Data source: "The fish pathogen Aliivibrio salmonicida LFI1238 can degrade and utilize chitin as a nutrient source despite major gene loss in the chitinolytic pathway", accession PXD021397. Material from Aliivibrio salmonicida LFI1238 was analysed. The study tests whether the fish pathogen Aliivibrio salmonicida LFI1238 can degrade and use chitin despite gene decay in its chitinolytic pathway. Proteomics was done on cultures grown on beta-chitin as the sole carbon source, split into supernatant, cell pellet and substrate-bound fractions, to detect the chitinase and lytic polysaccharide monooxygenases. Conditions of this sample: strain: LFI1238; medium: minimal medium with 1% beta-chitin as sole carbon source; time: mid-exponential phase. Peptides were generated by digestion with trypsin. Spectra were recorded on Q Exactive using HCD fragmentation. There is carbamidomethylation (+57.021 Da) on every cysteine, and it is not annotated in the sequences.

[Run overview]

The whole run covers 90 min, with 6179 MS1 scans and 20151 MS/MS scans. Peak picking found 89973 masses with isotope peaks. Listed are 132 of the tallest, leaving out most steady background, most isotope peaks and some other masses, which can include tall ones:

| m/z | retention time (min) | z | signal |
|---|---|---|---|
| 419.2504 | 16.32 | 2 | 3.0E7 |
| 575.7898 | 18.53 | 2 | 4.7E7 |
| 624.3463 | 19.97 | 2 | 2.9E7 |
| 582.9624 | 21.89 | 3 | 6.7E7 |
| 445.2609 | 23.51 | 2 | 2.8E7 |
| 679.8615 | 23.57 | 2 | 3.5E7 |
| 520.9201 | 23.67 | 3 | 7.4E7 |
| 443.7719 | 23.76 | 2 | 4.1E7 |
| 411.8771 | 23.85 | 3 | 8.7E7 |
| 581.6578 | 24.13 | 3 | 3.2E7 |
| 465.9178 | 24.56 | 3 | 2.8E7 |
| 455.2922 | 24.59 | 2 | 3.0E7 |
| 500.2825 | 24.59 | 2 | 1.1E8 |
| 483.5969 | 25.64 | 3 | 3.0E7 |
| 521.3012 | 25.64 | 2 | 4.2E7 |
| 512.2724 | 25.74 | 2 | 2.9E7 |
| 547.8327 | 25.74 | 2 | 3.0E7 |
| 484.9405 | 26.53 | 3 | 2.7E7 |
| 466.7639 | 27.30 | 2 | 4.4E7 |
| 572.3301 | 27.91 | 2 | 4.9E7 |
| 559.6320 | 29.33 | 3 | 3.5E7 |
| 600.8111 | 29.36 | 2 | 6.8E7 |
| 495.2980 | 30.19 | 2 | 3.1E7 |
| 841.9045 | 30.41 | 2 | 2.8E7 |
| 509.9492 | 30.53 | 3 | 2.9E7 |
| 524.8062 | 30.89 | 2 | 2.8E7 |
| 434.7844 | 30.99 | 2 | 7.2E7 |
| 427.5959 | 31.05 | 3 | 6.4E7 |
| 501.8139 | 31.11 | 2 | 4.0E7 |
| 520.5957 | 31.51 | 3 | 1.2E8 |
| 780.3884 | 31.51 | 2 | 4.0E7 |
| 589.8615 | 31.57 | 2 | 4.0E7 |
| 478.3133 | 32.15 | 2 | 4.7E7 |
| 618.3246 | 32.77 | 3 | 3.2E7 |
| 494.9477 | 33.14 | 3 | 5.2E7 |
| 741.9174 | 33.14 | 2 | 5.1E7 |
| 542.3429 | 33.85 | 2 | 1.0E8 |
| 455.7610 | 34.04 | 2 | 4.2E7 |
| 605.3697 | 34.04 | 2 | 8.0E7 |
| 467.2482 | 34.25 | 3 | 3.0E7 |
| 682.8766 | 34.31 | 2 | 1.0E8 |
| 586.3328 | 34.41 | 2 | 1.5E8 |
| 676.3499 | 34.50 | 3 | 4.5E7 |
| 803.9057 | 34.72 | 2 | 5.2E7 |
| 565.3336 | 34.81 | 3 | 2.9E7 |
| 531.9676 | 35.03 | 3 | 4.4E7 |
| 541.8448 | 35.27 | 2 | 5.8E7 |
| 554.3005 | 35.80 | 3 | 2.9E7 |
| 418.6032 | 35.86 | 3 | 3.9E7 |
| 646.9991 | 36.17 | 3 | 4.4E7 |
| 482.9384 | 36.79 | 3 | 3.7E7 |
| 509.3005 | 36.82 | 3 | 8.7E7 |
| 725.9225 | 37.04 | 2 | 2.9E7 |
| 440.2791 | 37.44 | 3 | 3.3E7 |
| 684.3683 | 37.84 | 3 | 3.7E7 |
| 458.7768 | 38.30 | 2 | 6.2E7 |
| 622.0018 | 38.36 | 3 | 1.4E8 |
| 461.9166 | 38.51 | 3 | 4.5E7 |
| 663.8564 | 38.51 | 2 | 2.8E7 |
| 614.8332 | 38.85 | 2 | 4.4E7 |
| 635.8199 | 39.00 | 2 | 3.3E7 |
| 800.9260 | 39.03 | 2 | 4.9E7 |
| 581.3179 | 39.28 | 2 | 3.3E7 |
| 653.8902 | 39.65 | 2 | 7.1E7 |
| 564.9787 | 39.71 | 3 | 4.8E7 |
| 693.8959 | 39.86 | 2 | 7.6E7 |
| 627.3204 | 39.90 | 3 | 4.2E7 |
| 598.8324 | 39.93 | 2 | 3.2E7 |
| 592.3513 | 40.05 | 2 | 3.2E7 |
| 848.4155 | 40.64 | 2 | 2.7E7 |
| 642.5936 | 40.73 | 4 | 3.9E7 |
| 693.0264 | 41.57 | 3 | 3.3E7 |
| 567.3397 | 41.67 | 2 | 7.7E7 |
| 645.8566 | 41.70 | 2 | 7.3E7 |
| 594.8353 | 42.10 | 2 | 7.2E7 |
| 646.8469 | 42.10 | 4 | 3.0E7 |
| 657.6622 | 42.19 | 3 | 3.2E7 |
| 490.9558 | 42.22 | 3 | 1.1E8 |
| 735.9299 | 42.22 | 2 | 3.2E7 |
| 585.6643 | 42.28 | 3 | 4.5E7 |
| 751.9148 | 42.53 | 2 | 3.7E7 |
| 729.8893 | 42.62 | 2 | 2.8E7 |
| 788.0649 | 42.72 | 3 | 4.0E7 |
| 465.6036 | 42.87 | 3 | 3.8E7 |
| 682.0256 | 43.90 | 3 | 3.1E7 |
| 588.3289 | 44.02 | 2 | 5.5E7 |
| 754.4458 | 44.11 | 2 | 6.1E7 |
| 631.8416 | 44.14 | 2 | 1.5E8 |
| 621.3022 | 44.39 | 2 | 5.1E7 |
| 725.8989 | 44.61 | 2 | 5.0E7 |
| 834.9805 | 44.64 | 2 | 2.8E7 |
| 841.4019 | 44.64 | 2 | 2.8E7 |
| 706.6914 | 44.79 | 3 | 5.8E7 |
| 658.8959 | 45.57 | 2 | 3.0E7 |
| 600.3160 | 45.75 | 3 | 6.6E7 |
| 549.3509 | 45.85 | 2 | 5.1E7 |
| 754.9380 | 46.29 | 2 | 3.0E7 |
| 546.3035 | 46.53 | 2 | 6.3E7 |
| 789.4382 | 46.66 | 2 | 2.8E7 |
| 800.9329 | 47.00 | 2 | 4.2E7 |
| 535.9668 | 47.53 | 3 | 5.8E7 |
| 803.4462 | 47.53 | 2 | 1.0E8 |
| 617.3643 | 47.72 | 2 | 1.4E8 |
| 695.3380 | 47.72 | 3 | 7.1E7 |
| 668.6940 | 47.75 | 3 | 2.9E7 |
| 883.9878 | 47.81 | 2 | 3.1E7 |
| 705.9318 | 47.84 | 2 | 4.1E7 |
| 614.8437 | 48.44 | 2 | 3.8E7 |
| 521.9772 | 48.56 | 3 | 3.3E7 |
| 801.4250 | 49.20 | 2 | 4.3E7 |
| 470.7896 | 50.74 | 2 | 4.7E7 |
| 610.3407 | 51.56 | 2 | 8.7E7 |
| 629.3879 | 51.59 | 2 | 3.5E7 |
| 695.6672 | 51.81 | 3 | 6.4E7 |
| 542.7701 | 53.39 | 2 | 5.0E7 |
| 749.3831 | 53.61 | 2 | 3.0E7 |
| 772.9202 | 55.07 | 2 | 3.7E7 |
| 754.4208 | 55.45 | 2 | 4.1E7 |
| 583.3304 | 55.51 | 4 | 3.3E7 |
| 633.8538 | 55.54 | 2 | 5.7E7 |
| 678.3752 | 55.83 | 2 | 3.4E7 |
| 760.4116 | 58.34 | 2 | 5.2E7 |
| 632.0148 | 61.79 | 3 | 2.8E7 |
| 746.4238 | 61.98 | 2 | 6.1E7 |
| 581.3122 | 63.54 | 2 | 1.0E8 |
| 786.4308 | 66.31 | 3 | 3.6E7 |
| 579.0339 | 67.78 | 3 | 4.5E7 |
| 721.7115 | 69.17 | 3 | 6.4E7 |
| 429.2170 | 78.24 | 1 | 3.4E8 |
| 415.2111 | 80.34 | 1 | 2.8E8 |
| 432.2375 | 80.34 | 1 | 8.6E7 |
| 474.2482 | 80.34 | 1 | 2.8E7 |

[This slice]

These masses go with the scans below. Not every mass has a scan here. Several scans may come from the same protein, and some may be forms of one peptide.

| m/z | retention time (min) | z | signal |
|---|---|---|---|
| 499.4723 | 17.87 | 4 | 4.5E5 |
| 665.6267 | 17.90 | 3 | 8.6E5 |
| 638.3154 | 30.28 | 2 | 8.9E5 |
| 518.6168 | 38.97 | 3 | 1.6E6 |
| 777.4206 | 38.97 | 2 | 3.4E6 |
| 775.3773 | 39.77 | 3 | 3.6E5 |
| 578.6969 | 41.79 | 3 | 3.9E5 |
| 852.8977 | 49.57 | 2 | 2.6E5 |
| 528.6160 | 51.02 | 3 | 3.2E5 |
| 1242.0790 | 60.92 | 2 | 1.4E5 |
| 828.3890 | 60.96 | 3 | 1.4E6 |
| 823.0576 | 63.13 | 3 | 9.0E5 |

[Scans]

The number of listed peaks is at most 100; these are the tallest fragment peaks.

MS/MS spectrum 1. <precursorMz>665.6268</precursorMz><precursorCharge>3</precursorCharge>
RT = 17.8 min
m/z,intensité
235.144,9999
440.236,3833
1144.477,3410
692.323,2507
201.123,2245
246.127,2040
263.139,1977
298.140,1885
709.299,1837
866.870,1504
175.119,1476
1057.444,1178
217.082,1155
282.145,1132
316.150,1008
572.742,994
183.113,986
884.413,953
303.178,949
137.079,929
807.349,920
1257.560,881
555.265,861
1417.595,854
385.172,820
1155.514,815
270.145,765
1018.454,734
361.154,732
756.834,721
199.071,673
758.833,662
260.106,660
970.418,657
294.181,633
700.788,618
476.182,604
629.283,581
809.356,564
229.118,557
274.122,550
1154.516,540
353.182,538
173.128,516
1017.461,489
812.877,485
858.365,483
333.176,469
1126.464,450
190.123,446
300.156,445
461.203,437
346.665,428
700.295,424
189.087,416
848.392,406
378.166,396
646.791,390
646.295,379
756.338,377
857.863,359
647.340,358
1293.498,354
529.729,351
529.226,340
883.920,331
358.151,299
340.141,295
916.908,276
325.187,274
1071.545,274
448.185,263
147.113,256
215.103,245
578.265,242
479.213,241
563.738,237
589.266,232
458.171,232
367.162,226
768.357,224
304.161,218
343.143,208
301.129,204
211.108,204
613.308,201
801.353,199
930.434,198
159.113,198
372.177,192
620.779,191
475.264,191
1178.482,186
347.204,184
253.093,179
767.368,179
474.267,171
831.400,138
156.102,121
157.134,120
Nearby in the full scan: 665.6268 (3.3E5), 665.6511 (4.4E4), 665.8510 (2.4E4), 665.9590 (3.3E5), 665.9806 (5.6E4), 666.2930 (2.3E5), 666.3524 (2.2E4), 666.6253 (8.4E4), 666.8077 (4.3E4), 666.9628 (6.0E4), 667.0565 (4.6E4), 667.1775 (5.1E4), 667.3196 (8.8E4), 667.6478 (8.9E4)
What each peak is:
* 175.119 = y1+ +R
* 303.178 = y2+ +Q
* 440.236 = y3+ +H
* 555.265 = y4+ +D
* 692.323 = y5+ +H
* 346.665 = y5++
* 807.349 = y6+ +D
* 970.418 = y7+ +Y
* 1057.444 = y8+ +S
* 529.226 = y8++
* 1144.477 = y9+ +S
* 572.742 = y9++
* 1257.560 = y10+ +I
* 629.283 = y10++
* 1417.595 = y11+ +C
* 709.299 = y11++
* 758.833 = y12++ +V
* 809.356 = y13++ +T
* 866.870 = y14++ +D
* 263.139 = b2+ +YV
* 378.166 = b3+ +D
* 479.213 = b4+ +T
* 1126.464 = y9-H2O+
* 563.738 = y9-H2O++
* 700.295 = y11-H2O++
* 700.788 = y11-NH3++
* 857.863 = y14-H2O++
* 858.365 = y14-NH3++
* 461.203 = b4-H2O+
* 235.144 = a2+
* 173.128 = int. TV-CO
* 183.113 = int. TV-H2O
* 189.087 = int. DT-CO
* 199.071 = int. DT-H2O
* 201.123 = int. TV
* 215.103 = int. VD
* 217.082 = int. DT
* 246.127 = int. CI-CO
* 253.093 = int. DH
* 260.106 = int. VC
* 274.122 = int. CI
* 298.140 = int. VDT-H2O
* 316.150 = int. VDT
* 343.143 = int. TVC-H2O
* 361.154 = int. TVC
* 448.185 = int. CISS
* 476.182 = int. DTVC
* 529.729 = y8++ iso1
Likeliest peptide: YVDTVCISSYDHDHQR, probability 99%
Source protein: Xanthine-guanine phosphoribosyltransferase (gpt, B6EIE9)
Looks chimeric with: EVAAIGYHHSYYEQATR, charge 3, m/z 665.65; its peaks: b2+ 229.118, b3+ 300.156, y3+ 347.204, y4+ 475.264, y6+ 767.368, y7+ 930.434, y8+ 1017.461, y9+ 1154.516

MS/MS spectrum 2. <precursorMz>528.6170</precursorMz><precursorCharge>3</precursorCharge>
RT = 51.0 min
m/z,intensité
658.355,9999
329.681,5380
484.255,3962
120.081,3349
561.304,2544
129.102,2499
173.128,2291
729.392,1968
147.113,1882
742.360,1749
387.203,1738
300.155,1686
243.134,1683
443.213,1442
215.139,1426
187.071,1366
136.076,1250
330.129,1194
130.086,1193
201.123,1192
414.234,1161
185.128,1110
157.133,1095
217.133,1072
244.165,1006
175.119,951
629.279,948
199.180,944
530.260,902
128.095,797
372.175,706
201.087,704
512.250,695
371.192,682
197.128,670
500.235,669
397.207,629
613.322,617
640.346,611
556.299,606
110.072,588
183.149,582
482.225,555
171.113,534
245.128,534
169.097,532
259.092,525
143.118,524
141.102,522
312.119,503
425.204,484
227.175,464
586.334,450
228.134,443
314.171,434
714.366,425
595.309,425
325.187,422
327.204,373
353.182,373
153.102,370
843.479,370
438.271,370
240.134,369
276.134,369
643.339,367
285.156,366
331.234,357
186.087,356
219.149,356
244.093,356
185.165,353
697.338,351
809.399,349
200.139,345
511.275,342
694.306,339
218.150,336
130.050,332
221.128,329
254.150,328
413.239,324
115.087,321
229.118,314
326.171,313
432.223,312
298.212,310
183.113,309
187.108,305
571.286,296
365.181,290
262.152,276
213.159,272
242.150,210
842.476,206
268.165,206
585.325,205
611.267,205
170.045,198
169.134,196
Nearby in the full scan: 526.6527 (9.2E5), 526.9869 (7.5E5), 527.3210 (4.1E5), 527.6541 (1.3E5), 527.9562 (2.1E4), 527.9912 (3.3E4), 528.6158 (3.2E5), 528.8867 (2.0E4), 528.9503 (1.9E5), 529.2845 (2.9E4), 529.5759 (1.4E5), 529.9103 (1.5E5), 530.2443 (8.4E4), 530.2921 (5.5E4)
What each peak is: nothing assigned
Likeliest peptide: unassigned

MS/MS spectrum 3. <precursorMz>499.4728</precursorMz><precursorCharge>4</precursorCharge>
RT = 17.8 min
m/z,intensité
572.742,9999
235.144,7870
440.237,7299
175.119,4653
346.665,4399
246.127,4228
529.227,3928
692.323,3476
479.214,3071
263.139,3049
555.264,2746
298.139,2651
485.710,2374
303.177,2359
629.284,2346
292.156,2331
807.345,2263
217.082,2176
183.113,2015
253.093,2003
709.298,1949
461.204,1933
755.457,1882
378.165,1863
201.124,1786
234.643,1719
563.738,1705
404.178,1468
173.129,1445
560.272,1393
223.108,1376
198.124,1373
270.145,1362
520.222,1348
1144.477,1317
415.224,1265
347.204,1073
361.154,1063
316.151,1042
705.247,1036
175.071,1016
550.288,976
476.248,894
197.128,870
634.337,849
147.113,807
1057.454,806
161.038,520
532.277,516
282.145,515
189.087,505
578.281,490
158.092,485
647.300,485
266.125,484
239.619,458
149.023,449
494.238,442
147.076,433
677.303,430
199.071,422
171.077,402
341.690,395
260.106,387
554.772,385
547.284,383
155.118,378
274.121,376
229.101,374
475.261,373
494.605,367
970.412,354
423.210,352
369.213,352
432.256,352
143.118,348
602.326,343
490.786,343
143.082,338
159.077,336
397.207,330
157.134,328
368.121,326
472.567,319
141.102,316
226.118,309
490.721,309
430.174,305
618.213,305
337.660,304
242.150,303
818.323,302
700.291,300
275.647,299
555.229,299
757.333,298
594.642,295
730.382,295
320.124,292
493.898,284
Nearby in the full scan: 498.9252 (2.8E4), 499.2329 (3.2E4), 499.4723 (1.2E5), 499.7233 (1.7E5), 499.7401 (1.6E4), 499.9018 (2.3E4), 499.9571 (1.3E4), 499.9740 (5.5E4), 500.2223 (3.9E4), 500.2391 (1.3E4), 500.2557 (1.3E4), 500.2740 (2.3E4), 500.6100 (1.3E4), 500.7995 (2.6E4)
The same neutral mass as scan 1, at another charge and at about the same time. Shared peaks include that scan's y6+, y7+, y8+, y8++, y9+, y9++, y10++ and y11++.
What each peak is:
* 175.119 = y1+ +R
* 303.177 = y2+ +Q
* 440.237 = y3+ +H
* 555.264 = y4+ +D
* 692.323 = y5+ +H
* 346.665 = y5++
* 807.345 = y6+ +D
* 404.178 = y6++
* 970.412 = y7+ +Y
* 485.710 = y7++
* 1057.454 = y8+ +S
* 529.227 = y8++
* 1144.477 = y9+ +S
* 572.742 = y9++
* 629.284 = y10++ +I
* 709.298 = y11++ +C
* 263.139 = b2+ +YV
* 378.165 = b3+ +D
* 479.214 = b4+ +T
* 578.281 = b5+ +V
* 158.092 = y1-NH3+
* 423.210 = y3-NH3+
* 337.660 = y5-H2O++
* 520.222 = y8-H2O++
* 563.738 = y9-H2O++
* 700.291 = y11-H2O++
* 461.204 = b4-H2O+
* 560.272 = b5-H2O+
* 235.144 = a2+
* 550.288 = a5+
* 147.076 = int. SS-CO
* 173.129 = int. TV-CO
* 175.071 = int. SS
* 183.113 = int. TV-H2O
* 189.087 = int. DT-CO
* 199.071 = int. DT-H2O
* 201.124 = int. TV
* 217.082 = int. DT
* 246.127 = int. CI-CO
* 253.093 = int. DH
* 260.106 = int. VC
* 266.125 = int. HQ
* 274.121 = int. CI
* 298.139 = int. VDT-H2O
* 316.151 = int. VDT
* 361.154 = int. TVC
* 368.121 = int. DHD
Likeliest peptide: YVDTVCISSYDHDHQR, probability 99%
Source protein: Xanthine-guanine phosphoribosyltransferase (gpt, B6EIE9)

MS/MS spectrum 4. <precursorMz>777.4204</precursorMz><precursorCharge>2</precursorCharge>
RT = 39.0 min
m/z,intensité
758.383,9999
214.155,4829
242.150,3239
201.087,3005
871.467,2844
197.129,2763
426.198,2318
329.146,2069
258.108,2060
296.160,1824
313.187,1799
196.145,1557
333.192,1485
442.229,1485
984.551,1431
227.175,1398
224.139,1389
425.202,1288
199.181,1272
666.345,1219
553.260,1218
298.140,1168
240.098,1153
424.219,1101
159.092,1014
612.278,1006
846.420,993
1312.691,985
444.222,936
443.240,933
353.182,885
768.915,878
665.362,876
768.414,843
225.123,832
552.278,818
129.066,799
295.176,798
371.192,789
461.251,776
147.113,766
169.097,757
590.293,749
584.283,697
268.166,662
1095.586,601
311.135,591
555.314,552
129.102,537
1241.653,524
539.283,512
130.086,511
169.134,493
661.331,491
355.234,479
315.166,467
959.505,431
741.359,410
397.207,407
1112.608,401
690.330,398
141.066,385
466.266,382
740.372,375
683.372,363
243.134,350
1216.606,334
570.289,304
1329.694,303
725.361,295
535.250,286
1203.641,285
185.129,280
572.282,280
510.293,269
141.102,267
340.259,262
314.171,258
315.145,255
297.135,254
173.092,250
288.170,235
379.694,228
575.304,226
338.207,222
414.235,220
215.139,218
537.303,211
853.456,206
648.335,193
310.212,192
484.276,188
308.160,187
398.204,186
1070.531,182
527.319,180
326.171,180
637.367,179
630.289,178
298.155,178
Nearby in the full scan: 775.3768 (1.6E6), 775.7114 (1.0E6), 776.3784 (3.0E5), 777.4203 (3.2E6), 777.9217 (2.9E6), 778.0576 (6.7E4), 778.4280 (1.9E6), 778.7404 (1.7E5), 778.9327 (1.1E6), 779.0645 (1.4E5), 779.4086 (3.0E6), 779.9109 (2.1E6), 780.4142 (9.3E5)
What each peak is:
* 147.113 = y1+ +K
* 333.192 = y2+ +W
* 461.251 = y3+ +Q
* 590.293 = y4+ +E
* 661.331 = y5+ +A
* 758.383 = y6+ +P
* 379.694 = y6++
* 871.467 = y7+ +L
* 984.551 = y8+ +L
* 1112.608 = y9+ +Q
* 1241.653 = y10+ +E
* 1312.691 = y11+ +A
* 242.150 = b2+ +QL
* 313.187 = b3+ +A
* 442.229 = b4+ +E
* 570.289 = b5+ +Q
* 683.372 = b6+ +L
* 129.102 = y1-H2O+
* 130.086 = y1-NH3+
* 443.240 = y3-H2O+
* 444.222 = y3-NH3+
* 572.282 = y4-H2O+
* 740.372 = y6-H2O+
* 741.359 = y6-NH3+
* 853.456 = y7-H2O+
* 1095.586 = y9-NH3+
* 648.335 = y11-NH3++
* 224.139 = b2-H2O+
* 225.123 = b2-NH3+
* 295.176 = b3-H2O+
* 296.160 = b3-NH3+
* 424.219 = b4-H2O+
* 425.202 = b4-NH3+
* 552.278 = b5-H2O+
* 553.260 = b5-NH3+
* 665.362 = b6-H2O+
* 666.345 = b6-NH3+
* 1203.641 = b11-H2O+
* 214.155 = a2+
* 414.235 = a4+
* 768.414 = parent-H2O++
* 141.102 = int. PA-CO
* 169.097 = int. PA
* 173.092 = int. AE-CO
* 185.129 = int. LA
* 199.181 = int. LL-CO
* 201.087 = int. AE
* 227.175 = int. LL
* 240.098 = int. EQ-H2O
* 258.108 = int. EQ
* 298.140 = int. PAE
* 311.135 = int. AEQ-H2O
* 314.171 = int. LAE
* 315.145 = int. QW
* 329.146 = int. AEQ
* 353.182 = int. EQL-H2O
* 355.234 = int. QLL
* 371.192 = int. EQL
* 426.198 = int. PAEQ
* 484.276 = int. EQLL
* 612.278 = int. PAEQW
* 159.092 = imm. W
* 768.915 = parent-H2O++ iso1
Likeliest peptide: QLAEQLLPAEQWK, probability 99%
Source protein: Xanthine-guanine phosphoribosyltransferase (gpt, B6EIE9)

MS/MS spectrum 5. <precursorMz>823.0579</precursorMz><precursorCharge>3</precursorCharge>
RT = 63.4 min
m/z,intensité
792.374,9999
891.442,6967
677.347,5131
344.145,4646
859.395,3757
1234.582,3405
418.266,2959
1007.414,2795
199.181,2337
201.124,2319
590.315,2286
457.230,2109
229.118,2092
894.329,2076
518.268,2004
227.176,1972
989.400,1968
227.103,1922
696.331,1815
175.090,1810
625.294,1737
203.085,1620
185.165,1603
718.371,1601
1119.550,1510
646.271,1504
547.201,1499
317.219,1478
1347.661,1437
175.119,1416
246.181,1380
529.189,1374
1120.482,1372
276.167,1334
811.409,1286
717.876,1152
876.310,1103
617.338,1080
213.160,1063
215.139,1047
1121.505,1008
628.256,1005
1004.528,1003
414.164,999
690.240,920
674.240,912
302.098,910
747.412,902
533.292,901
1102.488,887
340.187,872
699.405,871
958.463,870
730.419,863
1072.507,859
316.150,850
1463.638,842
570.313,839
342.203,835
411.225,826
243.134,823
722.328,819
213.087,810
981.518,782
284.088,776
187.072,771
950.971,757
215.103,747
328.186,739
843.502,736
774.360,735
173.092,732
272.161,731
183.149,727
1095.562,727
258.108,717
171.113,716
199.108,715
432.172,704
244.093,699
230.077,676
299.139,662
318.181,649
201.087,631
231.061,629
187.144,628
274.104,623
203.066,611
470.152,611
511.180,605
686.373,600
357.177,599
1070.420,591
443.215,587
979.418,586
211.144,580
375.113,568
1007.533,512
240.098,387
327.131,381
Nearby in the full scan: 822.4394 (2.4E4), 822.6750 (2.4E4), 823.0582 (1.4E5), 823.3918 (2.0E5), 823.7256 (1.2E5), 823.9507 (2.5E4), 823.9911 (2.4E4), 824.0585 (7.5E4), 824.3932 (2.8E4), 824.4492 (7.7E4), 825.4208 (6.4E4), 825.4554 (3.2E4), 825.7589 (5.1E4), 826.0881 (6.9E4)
What each peak is:
* 246.181 = y2+ +VK
* 317.219 = y3+ +A
* 418.266 = y4+ +T
* 533.292 = y5+ +D
* 590.315 = y6+ +G
* 677.347 = y7+ +S
* 792.374 = y8+ +D
* 891.442 = y9+ +V
* 1004.528 = y10+ +L
* 1119.550 = y11+ +D
* 1234.582 = y12+ +D
* 1347.661 = y13+ +I
* 203.085 = b2+ +AM
* 690.240 = b7+
* 894.329 = b9+ +GF
* 1007.414 = b10+ +I
* 1463.638 = b14+
* 201.124 = y4-NH3++
* 774.360 = y8-H2O+
* 989.400 = b10-H2O+
* 1102.488 = b11-H2O+
* 175.090 = a2+
* 979.418 = a10+
* 171.113 = int. AV
* 173.092 = int. TA
* 185.165 = int. LV-CO
* 187.072 = int. EG
* 199.181 = int. II-CO
* 203.066 = int. DS
* 213.160 = int. LV
* 215.103 = int. VD
* 227.176 = int. II
* 229.118 = int. ID
* 230.077 = int. GDG
* 231.061 = int. DD
* 244.093 = int. GEG
* 272.161 = int. TAV
* 274.104 = int. GDT
* 284.088 = int. EGD-H2O
* 302.098 = int. EGD
* 318.181 = int. GFI
* 328.186 = int. DLV
* 342.203 = int. IID
* 344.145 = int. IDD
* 375.113 = int. DSGD
* 443.215 = int. DDLV
* 457.230 = int. IIDD
Likeliest peptide: AMEGDGEGFIIIDDLVDSGDTAVK, probability 99%
Source protein: Xanthine-guanine phosphoribosyltransferase (gpt, B6EIE9)

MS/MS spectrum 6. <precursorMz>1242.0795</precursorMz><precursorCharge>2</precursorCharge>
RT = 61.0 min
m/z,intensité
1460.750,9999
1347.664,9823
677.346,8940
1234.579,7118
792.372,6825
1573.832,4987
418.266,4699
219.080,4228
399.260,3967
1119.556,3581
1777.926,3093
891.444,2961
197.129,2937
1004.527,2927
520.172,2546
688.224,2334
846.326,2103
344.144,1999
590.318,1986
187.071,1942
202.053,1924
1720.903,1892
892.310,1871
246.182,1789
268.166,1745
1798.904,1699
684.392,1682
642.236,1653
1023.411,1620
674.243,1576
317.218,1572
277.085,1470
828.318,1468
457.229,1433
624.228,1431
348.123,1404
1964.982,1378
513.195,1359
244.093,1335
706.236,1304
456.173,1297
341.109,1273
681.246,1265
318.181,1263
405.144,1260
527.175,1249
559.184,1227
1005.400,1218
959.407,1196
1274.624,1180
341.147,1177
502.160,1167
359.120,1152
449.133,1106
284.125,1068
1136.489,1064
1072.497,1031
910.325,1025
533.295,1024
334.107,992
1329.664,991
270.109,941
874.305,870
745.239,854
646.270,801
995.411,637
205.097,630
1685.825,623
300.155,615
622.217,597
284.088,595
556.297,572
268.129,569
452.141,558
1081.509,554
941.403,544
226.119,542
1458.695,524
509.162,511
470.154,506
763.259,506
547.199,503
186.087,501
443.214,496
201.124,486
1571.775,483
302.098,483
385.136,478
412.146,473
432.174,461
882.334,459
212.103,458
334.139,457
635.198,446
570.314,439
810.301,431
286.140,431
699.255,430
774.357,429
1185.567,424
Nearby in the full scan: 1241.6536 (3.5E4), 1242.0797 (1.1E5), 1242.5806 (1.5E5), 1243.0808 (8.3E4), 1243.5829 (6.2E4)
Compared with scan 5, the neutral mass is about 15.99 Da heavier. The peaks in common include that scan's y6+, y7+, y8+, y9+, y10+, y11+, y12+ and y13+. Moved by the same mass: that scan's b2+ to 219.080, b7+ to 706.236, b9+ to 910.325, b10+ to 1023.411.
What each peak is:
* 246.182 = y2+ +VK
* 317.218 = y3+ +A
* 418.266 = y4+ +T
* 533.295 = y5+ +D
* 590.318 = y6+ +G
* 677.346 = y7+ +S
* 792.372 = y8+ +D
* 891.444 = y9+ +V
* 1004.527 = y10+ +L
* 1119.556 = y11+ +D
* 1234.579 = y12+ +D
* 1347.664 = y13+ +I
* 1460.750 = y14+ +I
* 1573.832 = y15+ +I
* 1720.903 = y16+ +F
* 1777.926 = y17+ +G
* 219.080 = b2+ +AM(ox)
* 348.123 = b3+ +E
* 405.144 = b4+ +G
* 520.172 = b5+ +D
* 706.236 = b7+ +GE
* 763.259 = b8+ +G
* 910.325 = b9+ +F
* 1023.411 = b10+ +I
* 1136.489 = b11+ +I
* 774.357 = y8-H2O+
* 1329.664 = y13-H2O+
* 284.125 = b3-CH4SO+
* 341.147 = b4-CH4SO+
* 456.173 = b5-CH4SO+
* 502.160 = b5-H2O+
* 513.195 = b6-CH4SO+
* 559.184 = b6-H2O+
* 642.236 = b7-CH4SO+
* 688.224 = b7-H2O+
* 699.255 = b8-CH4SO+
* 745.239 = b8-H2O+
* 846.326 = b9-CH4SO+
* 892.310 = b9-H2O+
* 959.407 = b10-CH4SO+
* 1005.400 = b10-H2O+
* 1072.497 = b11-CH4SO+
* 882.334 = a9+
* 995.411 = a10+
* 187.071 = int. EG
* 205.097 = int. GF
* 244.093 = int. GEG
* 277.085 = int. M(ox)E
* 284.088 = int. EGD-H2O
* 302.098 = int. EGD
* 318.181 = int. GFI
* 334.107 = int. M(ox)EG
* 334.139 = int. EGF
* 344.144 = int. IDD
* 359.120 = int. EGDG
* 443.214 = int. DDLV
* 449.133 = int. M(ox)EGD
* 457.229 = int. IIDD
Likeliest peptide: AM(ox)EGDGEGFIIIDDLVDSGDTAVK, probability 99%
Source protein: Xanthine-guanine phosphoribosyltransferase (gpt, B6EIE9)

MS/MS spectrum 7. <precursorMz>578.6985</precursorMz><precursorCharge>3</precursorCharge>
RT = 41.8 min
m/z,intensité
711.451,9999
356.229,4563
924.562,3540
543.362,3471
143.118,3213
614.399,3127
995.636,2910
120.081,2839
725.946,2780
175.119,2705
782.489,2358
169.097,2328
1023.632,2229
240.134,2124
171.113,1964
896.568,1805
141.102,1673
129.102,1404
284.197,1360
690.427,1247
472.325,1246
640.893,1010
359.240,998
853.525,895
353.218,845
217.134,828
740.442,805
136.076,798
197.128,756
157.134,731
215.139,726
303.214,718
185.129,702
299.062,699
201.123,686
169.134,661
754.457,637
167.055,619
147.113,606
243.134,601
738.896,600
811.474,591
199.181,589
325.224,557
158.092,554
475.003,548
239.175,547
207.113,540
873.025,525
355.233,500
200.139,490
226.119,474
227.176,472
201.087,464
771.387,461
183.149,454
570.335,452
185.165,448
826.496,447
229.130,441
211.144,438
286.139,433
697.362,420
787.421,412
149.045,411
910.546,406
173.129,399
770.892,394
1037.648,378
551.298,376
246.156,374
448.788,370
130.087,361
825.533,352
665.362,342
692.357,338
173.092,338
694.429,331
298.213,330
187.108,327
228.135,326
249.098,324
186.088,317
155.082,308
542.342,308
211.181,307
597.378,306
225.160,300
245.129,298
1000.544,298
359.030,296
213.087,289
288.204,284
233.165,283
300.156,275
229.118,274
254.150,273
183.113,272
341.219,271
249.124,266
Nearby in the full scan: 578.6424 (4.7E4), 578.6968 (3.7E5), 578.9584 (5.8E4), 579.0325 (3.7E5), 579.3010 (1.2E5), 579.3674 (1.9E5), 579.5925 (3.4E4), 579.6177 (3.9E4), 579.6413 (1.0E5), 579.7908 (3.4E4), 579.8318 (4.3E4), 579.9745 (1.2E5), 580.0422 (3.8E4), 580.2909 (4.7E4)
What each peak is:
* 175.119 = y1+ +R
* 246.156 = y2+ +A
* 359.240 = y3+ +L
* 472.325 = y4+ +I
* 543.362 = y5+ +A
* 614.399 = y6+ +A
* 711.451 = y7+ +P
* 356.229 = y7++
* 1037.648 = y11+
* 597.378 = y12++ +R
* 640.893 = y13++ +S
* 690.427 = y14++ +V
* 725.946 = y15++ +A
* 782.489 = y16++ +L
* 171.113 = b2+ +GI
* 284.197 = b3+ +L
* 355.233 = b4+ +A
* 754.457 = b8+
* 811.474 = b9+ +G
* 924.562 = b10+ +L
* 1023.632 = b11+ +V
* 158.092 = y1-NH3+
* 229.130 = y2-NH3+
* 694.429 = y7-NH3+
* 143.118 = a2+
* 896.568 = a10+
* 995.636 = a11+
* 141.102 = int. PA-CO
* 157.134 = int. LA-CO
* 169.097 = int. PA
* 169.134 = int. VP-CO
* 185.129 = int. LA
* 187.108 = int. VS
* 197.128 = int. VP
* 199.181 = int. IL-CO
* 227.176 = int. IL
* 228.135 = int. GGL
* 240.134 = int. PAA
* 298.213 = int. ILA
* 353.218 = int. PAAI
Likeliest peptide: GILAVSRGGLVPAAILAR, probability 99%
Source protein: Xanthine-guanine phosphoribosyltransferase (gpt, B6EIE9)

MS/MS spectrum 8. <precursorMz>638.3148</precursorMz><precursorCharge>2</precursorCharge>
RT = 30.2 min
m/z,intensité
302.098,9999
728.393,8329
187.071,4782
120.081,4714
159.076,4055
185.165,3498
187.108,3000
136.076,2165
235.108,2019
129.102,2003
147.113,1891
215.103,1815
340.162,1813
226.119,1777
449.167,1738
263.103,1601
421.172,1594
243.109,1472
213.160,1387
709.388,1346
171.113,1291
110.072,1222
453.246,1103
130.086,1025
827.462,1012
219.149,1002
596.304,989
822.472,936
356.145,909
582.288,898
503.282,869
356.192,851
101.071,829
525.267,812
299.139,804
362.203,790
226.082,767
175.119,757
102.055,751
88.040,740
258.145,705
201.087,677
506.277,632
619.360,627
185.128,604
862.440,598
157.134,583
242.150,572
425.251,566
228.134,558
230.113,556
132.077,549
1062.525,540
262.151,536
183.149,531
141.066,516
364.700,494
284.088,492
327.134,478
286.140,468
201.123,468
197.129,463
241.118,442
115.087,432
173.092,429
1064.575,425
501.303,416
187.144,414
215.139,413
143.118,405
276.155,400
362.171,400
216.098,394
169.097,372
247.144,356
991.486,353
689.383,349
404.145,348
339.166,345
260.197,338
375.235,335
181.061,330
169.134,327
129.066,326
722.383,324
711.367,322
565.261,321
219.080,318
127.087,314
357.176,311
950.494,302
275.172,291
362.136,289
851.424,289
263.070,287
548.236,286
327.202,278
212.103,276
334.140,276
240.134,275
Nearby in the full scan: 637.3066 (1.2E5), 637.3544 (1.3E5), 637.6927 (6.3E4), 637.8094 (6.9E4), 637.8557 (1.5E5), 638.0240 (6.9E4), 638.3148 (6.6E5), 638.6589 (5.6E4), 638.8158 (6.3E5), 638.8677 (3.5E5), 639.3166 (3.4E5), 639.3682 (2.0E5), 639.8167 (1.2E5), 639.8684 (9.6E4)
What each peak is:
* 147.113 = y1+ +K
* 276.155 = y2+ +E
* 503.282 = y4+ +NL
* 728.393 = y6+ +PQ
* 364.700 = y6++
* 827.462 = y7+ +V
* 187.071 = b2+ +DA
* 302.098 = b3+ +D
* 449.167 = b4+ +F
* 548.236 = b5+ +V
* 129.102 = y1-H2O+
* 130.086 = y1-NH3+
* 258.145 = y2-H2O+
* 711.367 = y6-NH3+
* 284.088 = b3-H2O+
* 88.040 = a1+
* 159.076 = a2+
* 421.172 = a4+
* 169.134 = int. VP-CO
* 197.129 = int. VP
* 219.149 = int. FV-CO
* 226.119 = int. PQ
* 228.134 = int. NL
* 235.108 = int. DF-CO
* 243.109 = int. QN
* 247.144 = int. FV
* 263.103 = int. DF
* 334.140 = int. ADF
* 339.166 = int. NLE-H2O
* 340.162 = int. PQN
* 356.192 = int. QNL
* 357.176 = int. NLE
* 362.171 = int. DFV
* 453.246 = int. PQNL
* 582.288 = int. PQNLE
* 101.071 = imm. Q
* 102.055 = imm. E
* 120.081 = imm. F
Likeliest peptide: DADFVPQNLEK, probability 99%
Source protein: Sec-independent protein translocase protein TatA (tatA, B6EHA7)

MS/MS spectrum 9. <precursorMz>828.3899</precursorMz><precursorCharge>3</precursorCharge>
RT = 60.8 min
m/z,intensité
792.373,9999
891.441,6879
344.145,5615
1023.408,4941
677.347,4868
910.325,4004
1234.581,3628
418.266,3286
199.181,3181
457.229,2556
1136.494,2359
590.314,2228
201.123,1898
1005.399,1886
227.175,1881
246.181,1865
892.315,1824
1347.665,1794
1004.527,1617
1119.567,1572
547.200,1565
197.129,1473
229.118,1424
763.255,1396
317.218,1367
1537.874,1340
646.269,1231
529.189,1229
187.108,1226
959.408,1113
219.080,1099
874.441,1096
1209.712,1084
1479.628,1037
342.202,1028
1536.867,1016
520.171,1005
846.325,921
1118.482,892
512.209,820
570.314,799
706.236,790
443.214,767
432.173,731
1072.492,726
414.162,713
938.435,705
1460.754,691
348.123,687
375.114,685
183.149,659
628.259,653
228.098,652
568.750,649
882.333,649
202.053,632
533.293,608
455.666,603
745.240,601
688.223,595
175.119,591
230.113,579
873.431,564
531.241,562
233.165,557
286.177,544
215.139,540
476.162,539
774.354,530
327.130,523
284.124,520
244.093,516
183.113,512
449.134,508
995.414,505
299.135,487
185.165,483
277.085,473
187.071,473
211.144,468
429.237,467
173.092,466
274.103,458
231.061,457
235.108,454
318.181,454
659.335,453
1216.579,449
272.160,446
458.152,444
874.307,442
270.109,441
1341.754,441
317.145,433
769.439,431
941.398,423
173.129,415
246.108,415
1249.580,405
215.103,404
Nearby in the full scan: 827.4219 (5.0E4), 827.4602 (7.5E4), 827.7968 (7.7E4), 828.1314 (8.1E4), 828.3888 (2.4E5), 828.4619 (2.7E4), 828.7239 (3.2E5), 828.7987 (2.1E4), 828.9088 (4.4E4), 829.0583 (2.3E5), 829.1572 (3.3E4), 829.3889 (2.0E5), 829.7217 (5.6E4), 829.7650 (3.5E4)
The same neutral mass as scan 6, at another charge and at about the same time. Recurring here: that scan's y6+, y7+, y8+, y9+, y10+, y12+, y13+ and y14+.
What each peak is:
* 246.181 = y2+ +VK
* 317.218 = y3+ +A
* 418.266 = y4+ +T
* 533.293 = y5+ +D
* 590.314 = y6+ +G
* 677.347 = y7+ +S
* 792.373 = y8+ +D
* 891.441 = y9+ +V
* 1004.527 = y10+ +L
* 1234.581 = y12+ +DD
* 1347.665 = y13+ +I
* 1460.754 = y14+ +I
* 219.080 = b2+ +AM(ox)
* 348.123 = b3+ +E
* 520.171 = b5+ +GD
* 706.236 = b7+ +GE
* 763.255 = b8+ +G
* 910.325 = b9+ +F
* 1023.408 = b10+ +I
* 1136.494 = b11+ +I
* 1249.580 = b12+ +I
* 1479.628 = b14+ +DD
* 201.123 = y4-NH3++
* 659.335 = y7-H2O+
* 873.431 = y9-H2O+
* 1216.579 = y12-H2O+
* 284.124 = b3-CH4SO+
* 688.223 = b7-H2O+
* 745.240 = b8-H2O+
* 846.325 = b9-CH4SO+
* 892.315 = b9-H2O+
* 959.408 = b10-CH4SO+
* 1005.399 = b10-H2O+
* 1072.492 = b11-CH4SO+
* 1118.482 = b11-H2O+
* 882.333 = a9+
* 995.414 = a10+
* 173.092 = int. TA
* 187.071 = int. EG
* 187.108 = int. VD-CO
* 199.181 = int. II-CO
* 215.103 = int. VD
* 227.175 = int. II
* 229.118 = int. ID
* 231.061 = int. DD
* 244.093 = int. GEG
* 272.160 = int. TAV
* 274.103 = int. GDT
* 277.085 = int. M(ox)E
* 318.181 = int. GFI
* 342.202 = int. IID
* 344.145 = int. IDD
* 375.114 = int. DSGD
* 443.214 = int. DDLV
* 449.134 = int. M(ox)EGD
* 457.229 = int. IIDD
Likeliest peptide: AM(ox)EGDGEGFIIIDDLVDSGDTAVK, probability 99%
Source protein: Xanthine-guanine phosphoribosyltransferase (gpt, B6EIE9)

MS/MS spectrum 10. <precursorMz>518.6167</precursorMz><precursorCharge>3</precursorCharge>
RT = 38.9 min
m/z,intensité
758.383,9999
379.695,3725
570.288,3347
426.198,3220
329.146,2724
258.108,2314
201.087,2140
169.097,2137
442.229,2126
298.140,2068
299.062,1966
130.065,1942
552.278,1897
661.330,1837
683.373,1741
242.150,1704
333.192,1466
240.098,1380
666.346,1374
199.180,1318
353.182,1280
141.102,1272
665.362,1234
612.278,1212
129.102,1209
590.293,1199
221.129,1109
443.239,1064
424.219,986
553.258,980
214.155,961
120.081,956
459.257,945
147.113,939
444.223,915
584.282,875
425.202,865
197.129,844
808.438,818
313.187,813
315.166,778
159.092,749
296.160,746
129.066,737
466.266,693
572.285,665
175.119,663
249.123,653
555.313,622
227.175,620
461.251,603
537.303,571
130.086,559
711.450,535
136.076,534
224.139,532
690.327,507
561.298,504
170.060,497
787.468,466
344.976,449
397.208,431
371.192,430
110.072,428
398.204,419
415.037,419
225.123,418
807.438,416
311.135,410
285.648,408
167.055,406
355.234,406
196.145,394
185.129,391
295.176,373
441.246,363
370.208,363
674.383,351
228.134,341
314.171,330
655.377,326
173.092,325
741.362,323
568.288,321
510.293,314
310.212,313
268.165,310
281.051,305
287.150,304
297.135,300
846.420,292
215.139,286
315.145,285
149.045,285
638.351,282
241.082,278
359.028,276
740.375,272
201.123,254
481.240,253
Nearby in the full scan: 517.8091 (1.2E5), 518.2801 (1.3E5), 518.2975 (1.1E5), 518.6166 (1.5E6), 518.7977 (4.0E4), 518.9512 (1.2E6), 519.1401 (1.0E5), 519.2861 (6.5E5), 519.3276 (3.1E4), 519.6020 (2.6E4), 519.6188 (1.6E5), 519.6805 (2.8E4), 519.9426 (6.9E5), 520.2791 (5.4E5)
Same neutral mass as scan 4, in a different charge state and at about the same time. The peaks in common include that scan's b6+, y1+, y2+, y3+, y4+, y5+, y6+ and y6++.
What each peak is:
* 147.113 = y1+ +K
* 333.192 = y2+ +W
* 461.251 = y3+ +Q
* 590.293 = y4+ +E
* 661.330 = y5+ +A
* 758.383 = y6+ +P
* 379.695 = y6++
* 242.150 = b2+ +QL
* 313.187 = b3+ +A
* 442.229 = b4+ +E
* 570.288 = b5+ +Q
* 683.373 = b6+ +L
* 129.102 = y1-H2O+
* 130.086 = y1-NH3+
* 443.239 = y3-H2O+
* 444.223 = y3-NH3+
* 572.285 = y4-H2O+
* 740.375 = y6-H2O+
* 741.362 = y6-NH3+
* 224.139 = b2-H2O+
* 225.123 = b2-NH3+
* 295.176 = b3-H2O+
* 296.160 = b3-NH3+
* 424.219 = b4-H2O+
* 425.202 = b4-NH3+
* 552.278 = b5-H2O+
* 553.258 = b5-NH3+
* 665.362 = b6-H2O+
* 666.346 = b6-NH3+
* 214.155 = a2+
* 655.377 = a6+
* 141.102 = int. PA-CO
* 169.097 = int. PA
* 173.092 = int. AE-CO
* 185.129 = int. LA
* 199.180 = int. LL-CO
* 201.087 = int. AE
* 227.175 = int. LL
* 240.098 = int. EQ-H2O
* 258.108 = int. EQ
* 287.150 = int. QW-CO
* 298.140 = int. PAE
* 311.135 = int. AEQ-H2O
* 314.171 = int. LAE
* 315.145 = int. QW
* 329.146 = int. AEQ
* 353.182 = int. EQL-H2O
* 355.234 = int. QLL
* 371.192 = int. EQL
* 426.198 = int. PAEQ
* 612.278 = int. PAEQW
* 159.092 = imm. W
Likeliest peptide: QLAEQLLPAEQWK, probability 99%
Source protein: Xanthine-guanine phosphoribosyltransferase (gpt, B6EIE9)

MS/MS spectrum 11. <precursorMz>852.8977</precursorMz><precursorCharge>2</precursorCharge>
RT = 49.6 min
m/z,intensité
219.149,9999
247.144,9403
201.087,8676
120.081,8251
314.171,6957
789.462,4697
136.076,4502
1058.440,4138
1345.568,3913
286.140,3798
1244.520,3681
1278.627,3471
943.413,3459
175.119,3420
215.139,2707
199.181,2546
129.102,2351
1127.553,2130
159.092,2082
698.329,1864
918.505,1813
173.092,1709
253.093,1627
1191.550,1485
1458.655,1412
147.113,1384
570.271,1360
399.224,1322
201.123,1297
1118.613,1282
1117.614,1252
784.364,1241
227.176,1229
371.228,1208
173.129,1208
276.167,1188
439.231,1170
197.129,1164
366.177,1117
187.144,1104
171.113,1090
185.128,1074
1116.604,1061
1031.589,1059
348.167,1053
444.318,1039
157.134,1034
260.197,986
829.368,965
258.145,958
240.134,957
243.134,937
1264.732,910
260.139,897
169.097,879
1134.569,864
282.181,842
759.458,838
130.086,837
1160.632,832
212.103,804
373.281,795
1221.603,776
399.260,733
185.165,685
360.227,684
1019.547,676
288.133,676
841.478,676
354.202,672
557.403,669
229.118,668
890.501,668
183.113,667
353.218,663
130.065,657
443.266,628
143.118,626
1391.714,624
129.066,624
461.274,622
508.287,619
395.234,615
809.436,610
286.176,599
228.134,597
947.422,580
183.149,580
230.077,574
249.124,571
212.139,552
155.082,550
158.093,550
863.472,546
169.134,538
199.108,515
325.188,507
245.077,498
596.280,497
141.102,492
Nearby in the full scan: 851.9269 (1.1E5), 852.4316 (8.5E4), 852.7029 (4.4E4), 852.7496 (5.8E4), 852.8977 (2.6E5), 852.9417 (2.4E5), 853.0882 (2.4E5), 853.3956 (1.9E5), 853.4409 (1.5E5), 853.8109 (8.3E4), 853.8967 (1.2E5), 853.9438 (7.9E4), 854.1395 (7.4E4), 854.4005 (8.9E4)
What each peak is:
* 175.119 = y1+ +R
* 276.167 = y2+ +T
* 439.231 = y3+ +Y
* 570.271 = y4+ +M
* 698.329 = y5+ +Q
* 829.368 = y6+ +M
* 943.413 = y7+ +N
* 1058.440 = y8+ +D
* 1244.520 = y9+ +W
* 1345.568 = y10+ +T
* 1458.655 = y11+ +I
* 247.144 = b2+ +FV
* 360.227 = b3+ +I
* 461.274 = b4+ +T
* 158.093 = y1-NH3+
* 443.266 = b4-H2O+
* 219.149 = a2+
* 120.081 = imm. F
* 136.076 = imm. Y
* 159.092 = imm. W
Likeliest peptide: FVITWDNMQMYTR, probability 99%
Source protein: Xanthine-guanine phosphoribosyltransferase (gpt, B6EIE9)
Looks chimeric with: HDIPTGYYSNFTEIEPALAYVR, charge 3, m/z 852.75; its peaks: b2+ 253.093, b3+ 366.177, y4+ 508.287, b7+ 784.364, y7+ 789.462, y8+ 918.505, b8+ 947.422, y9+ 1031.589, y10+ 1160.632

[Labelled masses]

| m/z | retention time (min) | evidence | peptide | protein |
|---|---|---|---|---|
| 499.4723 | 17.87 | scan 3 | YVDTVCISSYDHDHQR | gpt |
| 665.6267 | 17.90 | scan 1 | YVDTVCISSYDHDHQR | gpt |
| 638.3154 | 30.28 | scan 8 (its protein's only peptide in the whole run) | DADFVPQNLEK | tatA (rests on one peptide) |
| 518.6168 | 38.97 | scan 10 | QLAEQLLPAEQWK | gpt |
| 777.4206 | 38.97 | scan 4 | QLAEQLLPAEQWK | gpt |
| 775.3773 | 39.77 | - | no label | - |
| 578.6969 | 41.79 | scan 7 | GILAVSRGGLVPAAILAR | gpt |
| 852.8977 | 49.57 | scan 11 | FVITWDNMQMYTR | gpt |
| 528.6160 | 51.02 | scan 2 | no label | - |
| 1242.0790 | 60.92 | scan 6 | AM(ox)EGDGEGFIIIDDLVDSGDTAVK | gpt |
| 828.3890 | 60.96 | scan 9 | AM(ox)EGDGEGFIIIDDLVDSGDTAVK | gpt |
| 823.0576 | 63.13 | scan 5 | AMEGDGEGFIIIDDLVDSGDTAVK | gpt |

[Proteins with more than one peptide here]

- Scans 1, 3, 4, 5, 6, 7, 9, 10 and 11: 5 peptides of Xanthine-guanine phosphoribosyltransferase (gpt, B6EIE9). These scans cover residues 5-48, 54-69 and 76-99 of its 152 residues.